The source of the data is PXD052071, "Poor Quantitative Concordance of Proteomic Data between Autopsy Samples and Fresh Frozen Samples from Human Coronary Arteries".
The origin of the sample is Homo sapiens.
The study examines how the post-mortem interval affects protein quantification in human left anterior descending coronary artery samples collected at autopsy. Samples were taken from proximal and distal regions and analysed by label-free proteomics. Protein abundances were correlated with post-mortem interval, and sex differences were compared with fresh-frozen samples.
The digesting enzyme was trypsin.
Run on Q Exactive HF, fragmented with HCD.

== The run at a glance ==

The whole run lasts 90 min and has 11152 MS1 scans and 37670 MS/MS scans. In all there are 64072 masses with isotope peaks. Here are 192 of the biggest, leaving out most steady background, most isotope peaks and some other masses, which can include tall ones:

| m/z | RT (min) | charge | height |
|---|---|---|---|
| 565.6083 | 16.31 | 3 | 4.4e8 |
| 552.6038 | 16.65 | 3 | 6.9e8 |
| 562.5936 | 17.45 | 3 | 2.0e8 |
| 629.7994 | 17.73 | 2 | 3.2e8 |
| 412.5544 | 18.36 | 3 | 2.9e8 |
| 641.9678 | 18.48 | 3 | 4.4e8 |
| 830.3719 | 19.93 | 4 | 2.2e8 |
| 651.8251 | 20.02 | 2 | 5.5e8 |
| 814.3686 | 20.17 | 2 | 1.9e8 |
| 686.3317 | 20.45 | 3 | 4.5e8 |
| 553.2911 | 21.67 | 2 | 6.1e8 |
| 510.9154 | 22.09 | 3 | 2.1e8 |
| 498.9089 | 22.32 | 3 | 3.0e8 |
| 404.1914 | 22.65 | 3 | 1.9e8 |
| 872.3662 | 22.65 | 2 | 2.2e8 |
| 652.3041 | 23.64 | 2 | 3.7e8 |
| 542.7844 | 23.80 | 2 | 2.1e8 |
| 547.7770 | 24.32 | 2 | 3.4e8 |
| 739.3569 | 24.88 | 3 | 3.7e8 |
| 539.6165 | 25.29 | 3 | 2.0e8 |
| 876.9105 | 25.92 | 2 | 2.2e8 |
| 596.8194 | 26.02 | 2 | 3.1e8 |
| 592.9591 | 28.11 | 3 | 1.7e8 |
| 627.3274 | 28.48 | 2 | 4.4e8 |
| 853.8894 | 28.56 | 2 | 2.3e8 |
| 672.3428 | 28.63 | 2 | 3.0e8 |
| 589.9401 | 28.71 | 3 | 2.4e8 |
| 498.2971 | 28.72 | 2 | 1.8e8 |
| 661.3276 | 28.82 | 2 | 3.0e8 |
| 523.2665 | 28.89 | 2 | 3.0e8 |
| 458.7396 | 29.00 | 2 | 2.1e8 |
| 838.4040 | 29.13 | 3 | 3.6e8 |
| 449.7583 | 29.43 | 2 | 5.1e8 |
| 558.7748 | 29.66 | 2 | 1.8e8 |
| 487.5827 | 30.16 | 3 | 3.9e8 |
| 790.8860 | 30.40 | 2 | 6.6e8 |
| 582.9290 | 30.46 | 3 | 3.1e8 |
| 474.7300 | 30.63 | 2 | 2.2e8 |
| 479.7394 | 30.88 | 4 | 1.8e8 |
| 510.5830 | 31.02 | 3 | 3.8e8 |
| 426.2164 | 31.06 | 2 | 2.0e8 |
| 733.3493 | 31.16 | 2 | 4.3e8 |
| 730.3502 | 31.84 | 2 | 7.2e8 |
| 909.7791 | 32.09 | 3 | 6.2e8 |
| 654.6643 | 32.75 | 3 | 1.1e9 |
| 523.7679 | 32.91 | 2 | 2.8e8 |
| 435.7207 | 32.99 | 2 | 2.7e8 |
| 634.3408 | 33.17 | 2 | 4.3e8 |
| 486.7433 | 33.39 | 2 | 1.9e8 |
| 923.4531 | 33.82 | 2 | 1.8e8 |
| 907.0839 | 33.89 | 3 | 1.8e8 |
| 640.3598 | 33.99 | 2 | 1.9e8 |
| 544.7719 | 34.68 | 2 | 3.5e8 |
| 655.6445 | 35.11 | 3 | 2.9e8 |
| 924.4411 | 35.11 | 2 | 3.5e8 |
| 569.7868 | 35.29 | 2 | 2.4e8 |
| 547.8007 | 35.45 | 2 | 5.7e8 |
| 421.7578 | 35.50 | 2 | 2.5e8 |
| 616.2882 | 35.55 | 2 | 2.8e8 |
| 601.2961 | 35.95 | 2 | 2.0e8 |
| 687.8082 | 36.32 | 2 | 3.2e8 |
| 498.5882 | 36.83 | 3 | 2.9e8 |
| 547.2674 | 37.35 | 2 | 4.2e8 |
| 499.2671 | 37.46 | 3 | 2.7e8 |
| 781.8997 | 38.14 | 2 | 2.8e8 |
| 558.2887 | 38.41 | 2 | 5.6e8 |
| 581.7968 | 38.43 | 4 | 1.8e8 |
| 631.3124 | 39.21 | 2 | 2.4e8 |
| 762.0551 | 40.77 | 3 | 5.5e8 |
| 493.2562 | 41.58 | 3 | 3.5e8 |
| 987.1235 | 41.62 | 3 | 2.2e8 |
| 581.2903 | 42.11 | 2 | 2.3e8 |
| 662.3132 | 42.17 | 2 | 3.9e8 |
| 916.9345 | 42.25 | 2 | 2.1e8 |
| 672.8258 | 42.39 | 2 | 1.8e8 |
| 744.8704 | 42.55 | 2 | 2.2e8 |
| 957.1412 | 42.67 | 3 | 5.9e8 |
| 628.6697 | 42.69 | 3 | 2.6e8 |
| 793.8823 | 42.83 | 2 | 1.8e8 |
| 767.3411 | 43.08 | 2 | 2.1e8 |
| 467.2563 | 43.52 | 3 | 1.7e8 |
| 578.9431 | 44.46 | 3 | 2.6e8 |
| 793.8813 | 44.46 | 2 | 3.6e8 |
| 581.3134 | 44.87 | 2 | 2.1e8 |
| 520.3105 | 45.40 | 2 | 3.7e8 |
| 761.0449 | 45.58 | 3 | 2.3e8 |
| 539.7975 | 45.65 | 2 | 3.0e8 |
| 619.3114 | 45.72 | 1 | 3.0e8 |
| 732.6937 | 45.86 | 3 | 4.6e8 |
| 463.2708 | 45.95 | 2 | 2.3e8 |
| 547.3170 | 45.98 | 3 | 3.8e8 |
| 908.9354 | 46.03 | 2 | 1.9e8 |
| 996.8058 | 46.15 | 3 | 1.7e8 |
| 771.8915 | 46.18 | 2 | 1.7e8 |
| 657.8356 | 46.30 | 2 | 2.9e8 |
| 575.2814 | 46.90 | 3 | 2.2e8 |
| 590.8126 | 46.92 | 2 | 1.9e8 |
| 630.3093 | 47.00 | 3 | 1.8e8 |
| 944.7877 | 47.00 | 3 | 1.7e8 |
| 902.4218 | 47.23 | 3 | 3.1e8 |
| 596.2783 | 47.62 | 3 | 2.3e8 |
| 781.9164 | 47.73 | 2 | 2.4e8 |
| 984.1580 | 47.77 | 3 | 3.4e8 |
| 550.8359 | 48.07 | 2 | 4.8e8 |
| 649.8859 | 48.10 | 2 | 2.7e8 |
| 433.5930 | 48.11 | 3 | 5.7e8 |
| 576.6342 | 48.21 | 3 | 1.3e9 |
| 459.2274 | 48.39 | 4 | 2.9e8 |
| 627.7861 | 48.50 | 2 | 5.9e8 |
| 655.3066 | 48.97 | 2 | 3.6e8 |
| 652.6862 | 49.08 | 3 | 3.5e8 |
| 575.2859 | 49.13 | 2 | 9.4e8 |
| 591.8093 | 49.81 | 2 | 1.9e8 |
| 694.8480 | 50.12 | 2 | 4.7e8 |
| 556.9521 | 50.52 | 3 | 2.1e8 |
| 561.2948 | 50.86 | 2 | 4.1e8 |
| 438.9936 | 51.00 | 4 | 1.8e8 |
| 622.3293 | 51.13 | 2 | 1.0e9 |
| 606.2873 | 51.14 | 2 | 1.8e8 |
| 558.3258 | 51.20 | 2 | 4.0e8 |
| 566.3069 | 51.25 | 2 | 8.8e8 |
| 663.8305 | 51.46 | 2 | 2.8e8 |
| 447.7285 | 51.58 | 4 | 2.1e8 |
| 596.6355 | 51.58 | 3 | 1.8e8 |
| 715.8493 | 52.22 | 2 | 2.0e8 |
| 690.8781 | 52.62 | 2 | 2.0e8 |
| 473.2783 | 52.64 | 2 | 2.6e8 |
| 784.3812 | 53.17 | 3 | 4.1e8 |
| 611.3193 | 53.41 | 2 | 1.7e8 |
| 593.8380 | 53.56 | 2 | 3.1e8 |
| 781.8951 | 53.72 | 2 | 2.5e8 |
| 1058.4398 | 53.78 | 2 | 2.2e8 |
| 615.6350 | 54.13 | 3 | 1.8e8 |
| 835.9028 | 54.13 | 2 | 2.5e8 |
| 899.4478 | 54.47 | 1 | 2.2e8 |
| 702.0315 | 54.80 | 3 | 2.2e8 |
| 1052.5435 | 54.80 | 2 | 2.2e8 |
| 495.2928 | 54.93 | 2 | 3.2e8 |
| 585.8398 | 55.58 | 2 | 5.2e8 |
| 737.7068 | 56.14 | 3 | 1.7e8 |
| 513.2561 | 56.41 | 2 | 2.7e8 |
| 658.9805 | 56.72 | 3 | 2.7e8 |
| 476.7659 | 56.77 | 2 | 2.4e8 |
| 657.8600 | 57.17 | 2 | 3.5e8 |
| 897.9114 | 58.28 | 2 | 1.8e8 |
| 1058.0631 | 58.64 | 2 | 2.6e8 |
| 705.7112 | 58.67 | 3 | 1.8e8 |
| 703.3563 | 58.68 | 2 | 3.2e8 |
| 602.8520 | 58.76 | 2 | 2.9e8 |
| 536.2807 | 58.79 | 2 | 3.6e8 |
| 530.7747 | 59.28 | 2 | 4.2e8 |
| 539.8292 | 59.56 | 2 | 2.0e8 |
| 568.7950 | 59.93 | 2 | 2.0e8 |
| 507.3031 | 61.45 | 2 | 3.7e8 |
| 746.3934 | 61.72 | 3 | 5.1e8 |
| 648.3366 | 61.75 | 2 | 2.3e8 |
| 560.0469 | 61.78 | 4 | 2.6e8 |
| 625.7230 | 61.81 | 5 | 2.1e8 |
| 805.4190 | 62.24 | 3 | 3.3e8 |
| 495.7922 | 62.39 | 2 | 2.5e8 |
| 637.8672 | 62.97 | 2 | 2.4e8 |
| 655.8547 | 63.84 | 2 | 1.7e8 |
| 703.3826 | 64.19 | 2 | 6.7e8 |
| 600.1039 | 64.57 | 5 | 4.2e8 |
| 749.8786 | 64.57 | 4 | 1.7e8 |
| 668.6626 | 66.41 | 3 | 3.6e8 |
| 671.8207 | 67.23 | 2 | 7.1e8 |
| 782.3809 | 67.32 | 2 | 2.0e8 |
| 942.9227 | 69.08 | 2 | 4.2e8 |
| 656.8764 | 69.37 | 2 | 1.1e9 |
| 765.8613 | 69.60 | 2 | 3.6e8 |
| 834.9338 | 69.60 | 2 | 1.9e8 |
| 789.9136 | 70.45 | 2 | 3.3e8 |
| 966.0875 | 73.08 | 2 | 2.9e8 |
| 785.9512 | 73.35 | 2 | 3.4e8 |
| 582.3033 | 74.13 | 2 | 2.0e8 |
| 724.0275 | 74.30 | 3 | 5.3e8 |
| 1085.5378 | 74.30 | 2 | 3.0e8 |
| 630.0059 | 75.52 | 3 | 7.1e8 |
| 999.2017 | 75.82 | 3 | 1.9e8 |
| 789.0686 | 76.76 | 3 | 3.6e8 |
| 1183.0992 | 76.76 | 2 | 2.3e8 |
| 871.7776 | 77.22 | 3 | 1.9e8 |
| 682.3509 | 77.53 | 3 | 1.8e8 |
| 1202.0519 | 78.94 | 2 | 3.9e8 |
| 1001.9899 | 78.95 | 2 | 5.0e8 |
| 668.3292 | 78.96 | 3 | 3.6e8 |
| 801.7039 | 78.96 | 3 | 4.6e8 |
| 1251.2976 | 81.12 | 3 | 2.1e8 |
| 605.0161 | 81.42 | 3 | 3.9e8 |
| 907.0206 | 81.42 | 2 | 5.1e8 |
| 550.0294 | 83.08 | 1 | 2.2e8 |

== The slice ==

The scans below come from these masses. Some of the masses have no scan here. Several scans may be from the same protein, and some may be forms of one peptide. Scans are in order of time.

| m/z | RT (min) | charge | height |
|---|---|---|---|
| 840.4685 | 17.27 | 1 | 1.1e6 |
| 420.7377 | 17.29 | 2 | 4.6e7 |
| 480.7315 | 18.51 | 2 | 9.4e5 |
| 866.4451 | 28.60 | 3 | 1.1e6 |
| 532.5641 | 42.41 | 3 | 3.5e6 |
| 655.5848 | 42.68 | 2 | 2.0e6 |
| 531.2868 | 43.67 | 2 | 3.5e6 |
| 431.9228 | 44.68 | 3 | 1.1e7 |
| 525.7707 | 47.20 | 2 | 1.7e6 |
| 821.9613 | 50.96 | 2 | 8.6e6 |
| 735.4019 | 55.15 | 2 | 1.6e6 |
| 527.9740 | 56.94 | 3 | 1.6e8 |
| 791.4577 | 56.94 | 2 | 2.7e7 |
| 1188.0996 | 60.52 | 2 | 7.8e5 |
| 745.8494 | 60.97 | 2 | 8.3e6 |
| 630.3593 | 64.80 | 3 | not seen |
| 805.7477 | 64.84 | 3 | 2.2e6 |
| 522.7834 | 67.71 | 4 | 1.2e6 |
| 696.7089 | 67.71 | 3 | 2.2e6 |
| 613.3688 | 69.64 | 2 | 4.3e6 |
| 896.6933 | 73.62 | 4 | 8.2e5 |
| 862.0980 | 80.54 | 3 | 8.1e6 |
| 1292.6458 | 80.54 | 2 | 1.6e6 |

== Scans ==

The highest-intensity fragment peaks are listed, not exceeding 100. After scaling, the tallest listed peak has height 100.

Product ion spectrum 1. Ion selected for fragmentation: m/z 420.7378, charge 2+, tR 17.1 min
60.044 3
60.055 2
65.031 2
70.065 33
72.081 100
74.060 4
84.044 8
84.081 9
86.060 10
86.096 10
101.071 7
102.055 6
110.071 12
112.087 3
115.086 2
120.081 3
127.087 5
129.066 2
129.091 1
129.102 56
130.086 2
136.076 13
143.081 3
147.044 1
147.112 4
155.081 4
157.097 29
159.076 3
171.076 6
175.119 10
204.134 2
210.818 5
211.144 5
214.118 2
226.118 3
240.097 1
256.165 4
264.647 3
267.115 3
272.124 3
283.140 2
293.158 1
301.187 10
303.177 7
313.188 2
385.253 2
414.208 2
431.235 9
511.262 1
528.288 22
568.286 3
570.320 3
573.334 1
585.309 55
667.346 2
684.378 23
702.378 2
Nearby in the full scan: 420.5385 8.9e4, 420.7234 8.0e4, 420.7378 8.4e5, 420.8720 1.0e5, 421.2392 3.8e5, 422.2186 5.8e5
Leading candidate: GVVGPQGAR 0.99
Identified fragments:
70.065,immonium P
72.081,immonium V
84.044,immonium Q-NH3
101.071,immonium Q
112.087,immonium R-NH3
127.087,internal GP-CO
129.066,internal GA
129.102,a2
155.081,internal GP
157.097,b2
175.119,y1
226.118,internal PQ
256.165,b3
264.647,y5(2+)
283.140,internal GPQ
293.158,y6(2+)
303.177,y3
313.188,b4
414.208,y4-NH3
431.235,y4
511.262,y5-NH3
528.288,y5
568.286,y6-NH3
585.309,y6
667.346,y7-NH3
684.378,y7

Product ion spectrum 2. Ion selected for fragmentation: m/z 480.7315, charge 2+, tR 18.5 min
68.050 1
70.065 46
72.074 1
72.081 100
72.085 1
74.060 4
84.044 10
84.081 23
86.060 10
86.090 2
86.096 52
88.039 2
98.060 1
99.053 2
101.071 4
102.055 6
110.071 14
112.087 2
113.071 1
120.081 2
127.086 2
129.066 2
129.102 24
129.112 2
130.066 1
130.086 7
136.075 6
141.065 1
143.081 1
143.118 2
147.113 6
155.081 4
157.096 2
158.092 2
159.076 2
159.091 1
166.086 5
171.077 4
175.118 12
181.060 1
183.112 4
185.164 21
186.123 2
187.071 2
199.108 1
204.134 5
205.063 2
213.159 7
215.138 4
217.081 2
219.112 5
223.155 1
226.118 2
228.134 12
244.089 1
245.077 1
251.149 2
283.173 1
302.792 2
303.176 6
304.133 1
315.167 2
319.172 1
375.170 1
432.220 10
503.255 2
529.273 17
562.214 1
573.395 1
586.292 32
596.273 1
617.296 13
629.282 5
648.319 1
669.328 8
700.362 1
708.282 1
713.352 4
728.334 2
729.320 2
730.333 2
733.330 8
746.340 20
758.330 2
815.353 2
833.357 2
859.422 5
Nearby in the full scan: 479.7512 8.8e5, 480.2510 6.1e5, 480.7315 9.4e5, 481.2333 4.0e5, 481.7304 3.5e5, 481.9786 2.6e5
Leading candidate: TLC[+57.0215]EGPQR 0.95
Identified fragments:
70.065,immonium P
74.060,a1
84.044,immonium E-H2O
86.096,immonium L/I
101.071,immonium Q
102.055,immonium E
112.087,immonium R-NH3
129.112,immonium R
158.092,y1-NH3
175.118,y1
215.138,b2
303.176,y2
375.170,b3
586.292,y5
Probable second peptide in the scan: VLENAEGAR (2+, m/z 479.75): b2 213.159, y4 432.220, y5 503.255, y6 617.296, y7 746.340, y8 859.422

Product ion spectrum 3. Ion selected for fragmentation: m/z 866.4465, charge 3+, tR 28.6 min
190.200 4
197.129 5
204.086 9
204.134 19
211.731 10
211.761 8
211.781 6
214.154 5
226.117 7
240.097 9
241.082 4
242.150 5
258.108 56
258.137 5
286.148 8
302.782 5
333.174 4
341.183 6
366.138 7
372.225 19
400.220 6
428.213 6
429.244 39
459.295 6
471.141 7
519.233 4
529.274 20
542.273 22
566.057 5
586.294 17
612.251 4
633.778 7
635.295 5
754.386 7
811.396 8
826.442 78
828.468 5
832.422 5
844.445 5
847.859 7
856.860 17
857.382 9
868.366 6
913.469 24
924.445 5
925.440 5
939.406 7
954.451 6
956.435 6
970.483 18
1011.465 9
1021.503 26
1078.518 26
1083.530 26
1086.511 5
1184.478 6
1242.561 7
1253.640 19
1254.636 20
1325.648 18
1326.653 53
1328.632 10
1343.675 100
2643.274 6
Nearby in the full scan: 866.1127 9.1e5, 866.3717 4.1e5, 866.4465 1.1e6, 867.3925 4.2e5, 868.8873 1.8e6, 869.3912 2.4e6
Leading candidate: GERGYPGNIGPVGAAGAPGPHGPVGPAGK at M+3 0.60
Identified fragments:
204.134,y2
372.225,y4
429.244,y5
811.396,b18(2+)
1083.530,b24(2+)
1254.636,b13
1325.648,b14
1326.653,b14+i

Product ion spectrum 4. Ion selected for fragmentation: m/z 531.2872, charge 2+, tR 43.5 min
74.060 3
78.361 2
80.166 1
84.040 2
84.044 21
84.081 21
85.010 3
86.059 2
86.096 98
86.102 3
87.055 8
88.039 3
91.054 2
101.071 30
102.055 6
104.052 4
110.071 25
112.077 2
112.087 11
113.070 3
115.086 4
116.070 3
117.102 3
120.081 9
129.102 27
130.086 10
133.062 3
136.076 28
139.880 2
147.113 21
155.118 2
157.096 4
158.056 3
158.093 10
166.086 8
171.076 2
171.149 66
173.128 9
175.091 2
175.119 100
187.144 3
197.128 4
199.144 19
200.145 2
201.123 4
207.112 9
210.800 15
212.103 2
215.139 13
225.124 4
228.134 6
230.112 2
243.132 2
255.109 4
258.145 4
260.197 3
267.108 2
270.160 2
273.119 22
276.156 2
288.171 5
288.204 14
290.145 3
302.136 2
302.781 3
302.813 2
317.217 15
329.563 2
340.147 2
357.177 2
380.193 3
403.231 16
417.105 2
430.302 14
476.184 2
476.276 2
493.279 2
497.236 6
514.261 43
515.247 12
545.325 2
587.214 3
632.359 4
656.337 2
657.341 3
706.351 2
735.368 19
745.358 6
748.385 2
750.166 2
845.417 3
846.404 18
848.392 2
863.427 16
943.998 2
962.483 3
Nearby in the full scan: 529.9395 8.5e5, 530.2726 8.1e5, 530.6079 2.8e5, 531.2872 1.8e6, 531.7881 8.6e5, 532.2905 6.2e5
Leading candidate: VVQCSDLGLK 0.99
Identified fragments:
84.044,immonium Q-NH3
84.081,immonium K-NH3
86.096,immonium L/I
88.039,immonium D
101.071,immonium Q
129.102,y1-H2O
130.086,y1-NH3
147.113,y1
171.149,a2
199.144,b2
260.197,y2
317.217,y3
430.302,y4
545.325,y5
632.359,y6
735.368,y7
745.358,b7
845.417,y8-H2O
846.404,y8-NH3
863.427,y8

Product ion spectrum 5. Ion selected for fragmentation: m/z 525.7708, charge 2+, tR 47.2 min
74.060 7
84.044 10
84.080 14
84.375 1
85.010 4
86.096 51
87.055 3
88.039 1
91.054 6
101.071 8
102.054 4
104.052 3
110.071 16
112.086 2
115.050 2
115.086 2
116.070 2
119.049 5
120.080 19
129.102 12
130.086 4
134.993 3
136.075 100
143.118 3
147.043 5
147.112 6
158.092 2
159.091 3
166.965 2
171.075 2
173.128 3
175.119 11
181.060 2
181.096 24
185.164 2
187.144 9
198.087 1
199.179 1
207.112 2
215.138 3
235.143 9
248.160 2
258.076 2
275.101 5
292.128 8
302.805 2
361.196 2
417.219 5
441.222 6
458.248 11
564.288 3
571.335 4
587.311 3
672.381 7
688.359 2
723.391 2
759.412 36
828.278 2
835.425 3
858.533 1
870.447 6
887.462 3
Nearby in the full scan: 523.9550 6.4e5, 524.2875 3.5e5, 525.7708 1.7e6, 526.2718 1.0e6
Leading candidate: YQSTLPWR 0.99
Identified fragments:
74.060,immonium T
84.044,immonium Q-NH3
86.096,immonium L/I
101.071,immonium Q
112.086,immonium R-NH3
136.075,immonium Y
158.092,y1-NH3
159.091,immonium W
175.119,y1
187.144,internal TL-CO
215.138,internal TL
275.101,b2-NH3
292.128,b2
361.196,y2
441.222,y3-NH3
458.248,y3
571.335,y4
672.381,y5
759.412,y6
870.447,y7-NH3
887.462,y7

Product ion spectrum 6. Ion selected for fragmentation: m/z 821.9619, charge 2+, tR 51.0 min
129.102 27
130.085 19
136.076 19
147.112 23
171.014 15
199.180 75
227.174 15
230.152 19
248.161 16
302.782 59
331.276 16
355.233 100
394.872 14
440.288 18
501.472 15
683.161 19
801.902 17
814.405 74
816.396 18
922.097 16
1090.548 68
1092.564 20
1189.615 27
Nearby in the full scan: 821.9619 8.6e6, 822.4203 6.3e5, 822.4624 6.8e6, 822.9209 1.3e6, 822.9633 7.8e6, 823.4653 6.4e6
Leading candidate: LLQVVYLHSN[+0.9840]NITK 0.55 / LLQVVYLHSNN[+0.9840]ITK 0.40
Identified fragments for the first candidate:
129.102,y1-H2O
130.085,y1-NH3
136.076,immonium Y
147.112,y1
199.180,a2
227.174,b2
230.152,y2-H2O
248.161,y2
355.233,b3
440.288,internal LQVV
814.405,y7
1090.548,y9
1189.615,y10

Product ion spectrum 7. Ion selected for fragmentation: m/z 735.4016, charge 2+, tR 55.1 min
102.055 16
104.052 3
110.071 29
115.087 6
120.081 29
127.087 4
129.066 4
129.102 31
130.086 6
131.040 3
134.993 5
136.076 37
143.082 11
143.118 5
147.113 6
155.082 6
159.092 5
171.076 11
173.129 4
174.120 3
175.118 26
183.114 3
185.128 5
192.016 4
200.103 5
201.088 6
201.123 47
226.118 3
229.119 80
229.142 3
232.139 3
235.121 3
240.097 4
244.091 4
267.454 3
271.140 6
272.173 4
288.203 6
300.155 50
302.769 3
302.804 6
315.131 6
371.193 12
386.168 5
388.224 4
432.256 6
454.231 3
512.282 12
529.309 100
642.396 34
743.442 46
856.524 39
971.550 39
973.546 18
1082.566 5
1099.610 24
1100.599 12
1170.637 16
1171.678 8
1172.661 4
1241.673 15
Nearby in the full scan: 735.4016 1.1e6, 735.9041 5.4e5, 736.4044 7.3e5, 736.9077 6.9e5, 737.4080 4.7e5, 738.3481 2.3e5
Leading candidate: VEAAQN[+0.9840]LTLPGSLR 0.99
Identified fragments:
102.055,immonium E
115.087,internal AA-CO
127.087,internal PG-CO
143.082,internal AA
155.082,internal PG
175.118,y1
200.103,internal AQ
201.088,internal EA
201.123,a2
229.119,b2
244.091,internal QN[+0.9840]
271.140,internal AAQ
288.203,y2
300.155,b3
315.131,internal AQN[+0.9840]
371.193,b4
386.168,internal AAQN[+0.9840]
432.256,y4
512.282,y5-NH3
529.309,y5
642.396,y6
743.442,y7
856.524,y8
971.550,y9
1099.610,y10
1170.637,y11
1241.673,y12

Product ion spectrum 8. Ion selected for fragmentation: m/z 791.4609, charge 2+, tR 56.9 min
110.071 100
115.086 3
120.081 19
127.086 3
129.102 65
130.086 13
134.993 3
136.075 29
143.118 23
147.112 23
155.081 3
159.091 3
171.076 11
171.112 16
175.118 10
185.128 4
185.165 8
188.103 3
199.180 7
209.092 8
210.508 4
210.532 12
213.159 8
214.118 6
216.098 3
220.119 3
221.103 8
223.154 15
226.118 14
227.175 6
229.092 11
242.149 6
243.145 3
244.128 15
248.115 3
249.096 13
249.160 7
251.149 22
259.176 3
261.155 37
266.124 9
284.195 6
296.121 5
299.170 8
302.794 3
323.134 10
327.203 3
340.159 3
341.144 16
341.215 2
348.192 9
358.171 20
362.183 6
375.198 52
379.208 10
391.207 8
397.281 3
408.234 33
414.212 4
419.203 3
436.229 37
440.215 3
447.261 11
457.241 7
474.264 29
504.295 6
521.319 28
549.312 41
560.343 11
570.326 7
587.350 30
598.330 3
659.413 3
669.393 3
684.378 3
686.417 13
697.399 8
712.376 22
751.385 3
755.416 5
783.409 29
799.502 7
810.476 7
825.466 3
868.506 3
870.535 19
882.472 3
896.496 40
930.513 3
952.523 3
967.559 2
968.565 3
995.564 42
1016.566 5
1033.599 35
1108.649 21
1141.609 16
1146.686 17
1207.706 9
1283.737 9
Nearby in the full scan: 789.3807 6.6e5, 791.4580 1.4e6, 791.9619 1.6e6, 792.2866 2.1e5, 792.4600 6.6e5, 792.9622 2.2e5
Leading candidate: GLQHLYALVLVNNK 0.99
Identified fragments:
110.071,immonium H
129.102,y1-H2O
130.086,y1-NH3
136.075,immonium Y
143.118,a2
147.112,y1
171.112,b2
185.128,internal AL
185.165,internal LV-CO
213.159,internal LV
214.118,internal VN
223.154,internal HL-CO
229.092,internal NN
242.149,internal LQ
243.145,y2-H2O
244.128,y2-NH3
251.149,internal HL
261.155,y2
266.124,internal QH
284.195,internal ALV
299.170,b3
327.203,internal LVN
348.192,internal LYA
358.171,y3-NH3
375.198,y3
379.208,internal LQH
397.281,internal ALVL
408.234,a4
414.212,internal HLY
419.203,b4-NH3
436.229,b4
447.261,internal YALV
457.241,y4-NH3
474.264,y4
521.319,a5
549.312,b5
570.326,y5-NH3
587.350,y5
669.393,y6-NH3
684.378,a6
686.417,y6
712.376,b6
755.416,a7
783.409,b7
799.502,y7
868.506,a8
870.535,y8
896.496,b8
995.564,b9
1016.566,y9-NH3
1033.599,y9
1108.649,b10
1146.686,y10
1207.706,b11
1283.737,y11

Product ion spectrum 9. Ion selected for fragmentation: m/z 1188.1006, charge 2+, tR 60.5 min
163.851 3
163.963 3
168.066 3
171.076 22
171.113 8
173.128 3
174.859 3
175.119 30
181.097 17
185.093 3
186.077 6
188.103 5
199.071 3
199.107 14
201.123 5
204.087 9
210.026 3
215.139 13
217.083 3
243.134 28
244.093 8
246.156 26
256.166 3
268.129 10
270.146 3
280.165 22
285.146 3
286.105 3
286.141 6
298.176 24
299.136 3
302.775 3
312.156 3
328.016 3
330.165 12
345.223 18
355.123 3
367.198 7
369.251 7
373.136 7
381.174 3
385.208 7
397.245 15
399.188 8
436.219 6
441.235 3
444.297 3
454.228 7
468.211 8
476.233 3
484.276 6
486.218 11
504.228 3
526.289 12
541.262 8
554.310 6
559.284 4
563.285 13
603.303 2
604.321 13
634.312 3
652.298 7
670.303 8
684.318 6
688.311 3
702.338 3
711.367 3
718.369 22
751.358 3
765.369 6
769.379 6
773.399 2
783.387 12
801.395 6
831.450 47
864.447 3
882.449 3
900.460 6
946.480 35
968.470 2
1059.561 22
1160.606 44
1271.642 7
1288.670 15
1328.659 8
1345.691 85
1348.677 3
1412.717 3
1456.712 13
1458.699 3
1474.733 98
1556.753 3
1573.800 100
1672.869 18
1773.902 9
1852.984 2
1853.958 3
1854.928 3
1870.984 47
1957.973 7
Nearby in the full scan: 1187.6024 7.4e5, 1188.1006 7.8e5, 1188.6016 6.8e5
Leading candidate: not identified

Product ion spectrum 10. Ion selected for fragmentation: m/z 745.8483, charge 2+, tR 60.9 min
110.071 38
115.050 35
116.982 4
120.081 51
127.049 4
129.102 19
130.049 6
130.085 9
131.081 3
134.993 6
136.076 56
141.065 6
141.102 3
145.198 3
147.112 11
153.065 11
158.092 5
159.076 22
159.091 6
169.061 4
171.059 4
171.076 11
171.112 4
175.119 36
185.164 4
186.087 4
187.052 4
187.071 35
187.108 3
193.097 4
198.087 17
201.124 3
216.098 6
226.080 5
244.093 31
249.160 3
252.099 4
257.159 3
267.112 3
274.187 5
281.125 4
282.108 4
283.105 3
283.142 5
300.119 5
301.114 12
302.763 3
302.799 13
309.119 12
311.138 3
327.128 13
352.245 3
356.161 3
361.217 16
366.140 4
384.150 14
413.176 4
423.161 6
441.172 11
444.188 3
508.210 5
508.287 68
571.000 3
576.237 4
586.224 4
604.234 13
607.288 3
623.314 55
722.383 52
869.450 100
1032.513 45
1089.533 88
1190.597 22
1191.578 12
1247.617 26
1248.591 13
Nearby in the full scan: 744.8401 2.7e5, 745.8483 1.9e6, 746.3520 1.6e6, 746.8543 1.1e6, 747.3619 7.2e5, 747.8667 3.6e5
Leading candidate: GGEGTGYFVDFSVR 0.99
Identified fragments:
115.050,b2
120.081,immonium F
131.081,internal GT-CO
136.076,immonium Y
141.065,internal GT-H2O
158.092,y1-NH3
159.076,internal GT
169.061,internal GE-H2O
175.119,y1
187.071,internal GE
187.108,internal SV
216.098,a3
226.080,b3-H2O
244.093,b3
257.159,y2-NH3
274.187,y2
283.105,b4-H2O
283.142,internal YF-CO
301.114,b4
311.138,internal YF
361.217,y3
384.150,b5-H2O
441.172,b6-H2O
508.287,y4
604.234,b7-H2O
623.314,y5
722.383,y6
869.450,y7
1032.513,y8
1089.533,y9

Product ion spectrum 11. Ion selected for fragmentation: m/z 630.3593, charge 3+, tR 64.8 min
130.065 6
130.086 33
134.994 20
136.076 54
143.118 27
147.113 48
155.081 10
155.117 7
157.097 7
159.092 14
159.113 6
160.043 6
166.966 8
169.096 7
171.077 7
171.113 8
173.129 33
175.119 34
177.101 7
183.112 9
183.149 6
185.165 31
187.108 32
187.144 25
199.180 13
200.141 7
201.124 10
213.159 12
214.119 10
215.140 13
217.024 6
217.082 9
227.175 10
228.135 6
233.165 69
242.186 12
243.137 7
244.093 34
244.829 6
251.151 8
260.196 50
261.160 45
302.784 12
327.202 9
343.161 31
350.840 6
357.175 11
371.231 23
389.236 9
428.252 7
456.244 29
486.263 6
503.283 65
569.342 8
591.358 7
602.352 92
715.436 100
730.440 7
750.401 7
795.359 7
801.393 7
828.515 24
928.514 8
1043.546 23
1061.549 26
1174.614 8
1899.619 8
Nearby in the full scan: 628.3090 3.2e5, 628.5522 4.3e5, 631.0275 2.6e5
Leading candidate: IFLKEVN[+0.9840]DTLLVNELK 0.90
Identified fragments:
130.086,y1-NH3
147.113,y1
185.165,internal LV-CO
187.144,internal TL-CO
199.180,internal LL-CO
213.159,internal LV
214.119,internal VN
215.140,internal TL
217.082,internal DT
227.175,internal LL
233.165,a2
242.186,y2-H2O
243.137,y4-H2O(2+)
244.093,internal NE
260.196,y2
261.160,b2
327.202,internal LVN
343.161,internal VNE
357.175,internal NEL
371.231,y3-H2O
389.236,y3
456.244,internal LVNE
486.263,y4-NH3
503.283,y4
602.352,y5
715.436,y6
730.440,b6
828.515,y7
1043.546,b9-H2O
1061.549,b9
1174.614,b10

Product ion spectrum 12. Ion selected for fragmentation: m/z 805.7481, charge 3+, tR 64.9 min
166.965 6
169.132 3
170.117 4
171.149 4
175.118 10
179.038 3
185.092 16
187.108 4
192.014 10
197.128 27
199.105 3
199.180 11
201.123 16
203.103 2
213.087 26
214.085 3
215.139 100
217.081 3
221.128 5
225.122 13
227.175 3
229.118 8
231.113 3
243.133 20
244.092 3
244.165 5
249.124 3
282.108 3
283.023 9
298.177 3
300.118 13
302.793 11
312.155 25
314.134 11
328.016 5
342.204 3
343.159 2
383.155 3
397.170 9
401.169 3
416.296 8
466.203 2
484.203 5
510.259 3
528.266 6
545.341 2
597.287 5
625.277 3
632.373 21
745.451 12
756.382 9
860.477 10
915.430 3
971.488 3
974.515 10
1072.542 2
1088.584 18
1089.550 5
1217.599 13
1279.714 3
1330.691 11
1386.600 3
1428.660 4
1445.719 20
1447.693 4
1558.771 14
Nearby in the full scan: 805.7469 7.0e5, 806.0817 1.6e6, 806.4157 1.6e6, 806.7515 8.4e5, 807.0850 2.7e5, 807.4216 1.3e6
Leading candidate: EISPDTTLLDLQN[+0.9840]NDISELRK 0.90 / EISPDTTLLDLQNN[+0.9840]DISELRK 0.05
Identified fragments for the first candidate:
185.092,internal SP
199.180,internal LL-CO
201.123,internal IS
203.103,internal TT
213.087,internal PD
215.139,a2
217.081,internal DT
225.122,b2-H2O
227.175,internal LL
229.118,internal LD
243.133,b2
244.092,internal QN[+0.9840]
282.108,internal SPD-H2O
298.177,internal ISP
300.118,internal SPD
312.155,b3-H2O
314.134,internal PDT
343.159,internal NDI
416.296,y3
528.266,internal PDTTL
545.341,y4
625.277,b6-H2O
632.373,y5
745.451,y6
860.477,y7
974.515,y8
1089.550,y9
1217.599,y10
1330.691,y11
1445.719,y12

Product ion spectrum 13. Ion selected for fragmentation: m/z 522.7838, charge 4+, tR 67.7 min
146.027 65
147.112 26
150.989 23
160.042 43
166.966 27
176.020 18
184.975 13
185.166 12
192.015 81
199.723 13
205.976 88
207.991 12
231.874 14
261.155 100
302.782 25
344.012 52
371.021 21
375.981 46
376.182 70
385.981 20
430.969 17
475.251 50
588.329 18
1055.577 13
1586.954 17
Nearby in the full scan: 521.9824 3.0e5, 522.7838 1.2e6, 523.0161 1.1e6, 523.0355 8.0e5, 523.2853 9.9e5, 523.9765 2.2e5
Leading candidate: DDFKGLQHLYALVLVN[+0.9840]NK 0.85 / DDFKGLQHLYALVLVNN[+0.9840]K 0.05
Identified fragments for the first candidate:
147.112,y1
261.155,y2
376.182,y3
475.251,y4
588.329,y5

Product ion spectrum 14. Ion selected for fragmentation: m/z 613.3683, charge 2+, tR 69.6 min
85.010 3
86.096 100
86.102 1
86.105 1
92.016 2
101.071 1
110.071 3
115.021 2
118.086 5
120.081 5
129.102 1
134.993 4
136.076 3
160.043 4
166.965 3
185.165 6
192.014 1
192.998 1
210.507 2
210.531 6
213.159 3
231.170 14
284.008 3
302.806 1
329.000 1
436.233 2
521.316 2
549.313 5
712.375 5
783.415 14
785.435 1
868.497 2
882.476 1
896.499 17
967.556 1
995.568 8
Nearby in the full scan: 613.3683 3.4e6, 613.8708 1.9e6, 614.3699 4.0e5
Compared with scan 8, the neutral mass is about 356.19 Da lighter. Shared peaks include that scan's b4, b5, b6, b7, b8 and b9. Shifted by that mass: scan 8's y5 to 231.170 (y2 here).
Leading candidate: GLQHLYALVLV 0.99
Identified fragments:
86.096,immonium L/I
101.071,immonium Q
110.071,immonium H
118.086,y1
136.076,immonium Y
213.159,y2-H2O
231.170,y2
436.233,b4
521.316,a5
549.313,b5
712.375,b6
783.415,b7
896.499,b8
995.568,b9

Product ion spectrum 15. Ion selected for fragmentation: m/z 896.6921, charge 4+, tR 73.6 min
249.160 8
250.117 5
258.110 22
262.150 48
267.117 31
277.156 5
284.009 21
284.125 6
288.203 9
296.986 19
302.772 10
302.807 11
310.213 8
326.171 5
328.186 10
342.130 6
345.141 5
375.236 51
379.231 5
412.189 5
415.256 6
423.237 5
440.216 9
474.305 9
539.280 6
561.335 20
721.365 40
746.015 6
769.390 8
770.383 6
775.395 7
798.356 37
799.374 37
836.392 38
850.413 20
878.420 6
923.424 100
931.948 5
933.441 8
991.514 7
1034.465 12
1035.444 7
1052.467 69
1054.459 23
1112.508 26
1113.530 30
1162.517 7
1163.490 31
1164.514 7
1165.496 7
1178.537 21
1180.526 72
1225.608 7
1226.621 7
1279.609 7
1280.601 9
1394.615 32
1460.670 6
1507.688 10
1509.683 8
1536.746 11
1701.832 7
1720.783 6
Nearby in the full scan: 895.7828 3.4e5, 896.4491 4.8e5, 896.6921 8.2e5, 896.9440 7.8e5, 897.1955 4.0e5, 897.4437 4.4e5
Leading candidate: IADAHLDRVEN[+0.9840]TTVYYLVLDVQESDC[+57.0215]SVLSR at M+2 0.90
Identified fragments:
249.160,internal YL-CO
258.110,internal QE
262.150,y2
277.156,internal YL
328.186,internal VLD
345.141,internal QES
375.236,y3
440.216,internal YYL
474.305,y4
561.335,y5
721.365,y6
836.392,y7
850.413,b15(2+)
923.424,y8
931.948,b16(2+)
933.441,y16-NH3(2+)
991.514,b9
1034.465,y9-H2O
1035.444,y9-NH3
1052.467,y9
1162.517,y10-H2O
1163.490,y10-NH3
1180.526,y10
1279.609,y11
1280.601,y11+i
1394.615,y12
1507.688,y13
1536.746,b14
1701.832,y15-H2O

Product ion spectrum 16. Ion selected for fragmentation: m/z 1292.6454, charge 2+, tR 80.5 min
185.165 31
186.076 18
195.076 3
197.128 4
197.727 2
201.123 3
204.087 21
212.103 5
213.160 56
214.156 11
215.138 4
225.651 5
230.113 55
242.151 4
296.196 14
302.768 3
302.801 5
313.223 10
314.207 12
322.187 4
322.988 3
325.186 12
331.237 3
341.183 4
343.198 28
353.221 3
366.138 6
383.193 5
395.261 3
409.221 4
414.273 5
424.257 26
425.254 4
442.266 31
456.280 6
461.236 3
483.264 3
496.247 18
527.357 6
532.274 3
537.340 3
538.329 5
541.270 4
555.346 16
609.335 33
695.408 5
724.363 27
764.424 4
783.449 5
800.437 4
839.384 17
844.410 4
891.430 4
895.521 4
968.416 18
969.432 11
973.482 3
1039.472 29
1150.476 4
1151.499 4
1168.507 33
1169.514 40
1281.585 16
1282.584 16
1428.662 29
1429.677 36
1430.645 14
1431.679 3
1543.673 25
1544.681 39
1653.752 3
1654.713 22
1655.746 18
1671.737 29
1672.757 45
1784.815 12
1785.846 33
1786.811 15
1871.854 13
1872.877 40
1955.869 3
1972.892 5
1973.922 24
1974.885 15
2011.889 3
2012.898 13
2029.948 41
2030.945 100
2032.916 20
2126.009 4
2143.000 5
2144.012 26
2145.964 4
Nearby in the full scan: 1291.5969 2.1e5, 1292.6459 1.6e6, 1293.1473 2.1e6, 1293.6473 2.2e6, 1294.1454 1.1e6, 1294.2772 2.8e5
Leading candidate: VLTQIGTSIQDFIEAEDDLSSFR 0.99
Identified fragments:
185.165,a2
197.128,internal LT-H2O
201.123,internal SI
212.103,internal TQ-H2O
213.160,b2
214.156,internal QI-CO
215.138,internal LT
230.113,internal TQ
242.151,internal QI
296.196,b3-H2O
314.207,b3
322.187,y2
325.186,internal LTQ-H2O
343.198,internal LTQ
409.221,y3
424.257,b4-H2O
442.266,b4
456.280,internal LTQI
461.236,internal FIEA
496.247,y4
537.340,b5-H2O
538.329,b5-NH3
555.346,b5
609.335,y5
695.408,b7-H2O
724.363,y6
800.437,b8
839.384,y7
895.521,b9-H2O
968.416,y8
1039.472,y9
1150.476,y10-H2O
1151.499,y10-NH3
1168.507,y10
1169.514,y10+i
1281.585,y11
1282.584,y11+i
1428.662,y12
1429.677,y12+i
1543.673,y13
1544.681,y13+i
1653.752,y14-H2O
1654.713,y14-NH3
1671.737,y14
1784.815,y15
1871.854,y16
1955.869,y17-NH3
1972.892,y17
2011.889,y18-H2O
2012.898,y18-NH3
2029.948,y18
2126.009,y19-NH3
2143.000,y19

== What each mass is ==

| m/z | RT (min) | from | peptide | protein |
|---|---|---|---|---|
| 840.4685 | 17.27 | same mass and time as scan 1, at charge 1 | GVVGPQGAR | COL1A2 |
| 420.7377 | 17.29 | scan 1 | GVVGPQGAR | COL1A2 |
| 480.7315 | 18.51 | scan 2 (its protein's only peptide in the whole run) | TLC[+57.0215]EGPQR | P3H2 (rests on one peptide) |
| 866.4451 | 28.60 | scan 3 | GERGYPGNIGPVGAAGAPGPHGPVGPAGK at M+3 (uncertain) | COL1A2, if the peptide is right |
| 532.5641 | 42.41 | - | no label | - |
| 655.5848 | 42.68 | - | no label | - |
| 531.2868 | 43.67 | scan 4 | VVQCSDLGLK | BGN |
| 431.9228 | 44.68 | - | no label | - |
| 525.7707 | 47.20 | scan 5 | YQSTLPWR | SUSD5 |
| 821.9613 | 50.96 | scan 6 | LLQVVYLHSN[+0.9840]NITK (site uncertain) | BGN |
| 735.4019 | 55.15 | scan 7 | VEAAQN[+0.9840]LTLPGSLR | TNC |
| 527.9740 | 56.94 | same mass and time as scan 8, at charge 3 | GLQHLYALVLVNNK | BGN |
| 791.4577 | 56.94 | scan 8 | GLQHLYALVLVNNK | BGN |
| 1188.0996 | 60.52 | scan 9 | no label | - |
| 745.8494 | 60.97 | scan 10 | GGEGTGYFVDFSVR | HRG |
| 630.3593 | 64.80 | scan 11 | IFLKEVN[+0.9840]DTLLVNELK | POSTN |
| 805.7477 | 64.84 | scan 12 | EISPDTTLLDLQN[+0.9840]NDISELRK (site uncertain) | BGN |
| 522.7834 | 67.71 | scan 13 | DDFKGLQHLYALVLVN[+0.9840]NK (site uncertain) | BGN |
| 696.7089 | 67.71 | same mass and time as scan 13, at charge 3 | DDFKGLQHLYALVLVN[+0.9840]NK (site uncertain) | BGN |
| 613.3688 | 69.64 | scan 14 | GLQHLYALVLV | BGN |
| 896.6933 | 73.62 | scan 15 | IADAHLDRVEN[+0.9840]TTVYYLVLDVQESDC[+57.0215]SVLSR at M+2 | HRG |
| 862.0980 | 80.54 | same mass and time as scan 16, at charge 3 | VLTQIGTSIQDFIEAEDDLSSFR | POSTN |
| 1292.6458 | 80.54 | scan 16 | VLTQIGTSIQDFIEAEDDLSSFR | POSTN |

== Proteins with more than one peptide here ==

- Scans 4, 6, 8, 12, 13 and 14: 6 peptides of Biglycan (BGN, P21810). These scans cover residues 73-82, 87-125 and 301-314 of its 368 residues.
- Scans 10 and 15: 2 peptides of Histidine-rich glycoprotein (HRG, P04196). These scans cover residues 53-83 and 188-201 of its 525 residues.
- Scans 11 and 16: 2 peptides of Periostin (POSTN, Q15063). These scans cover residues 229-251 and 593-608 of its 836 residues.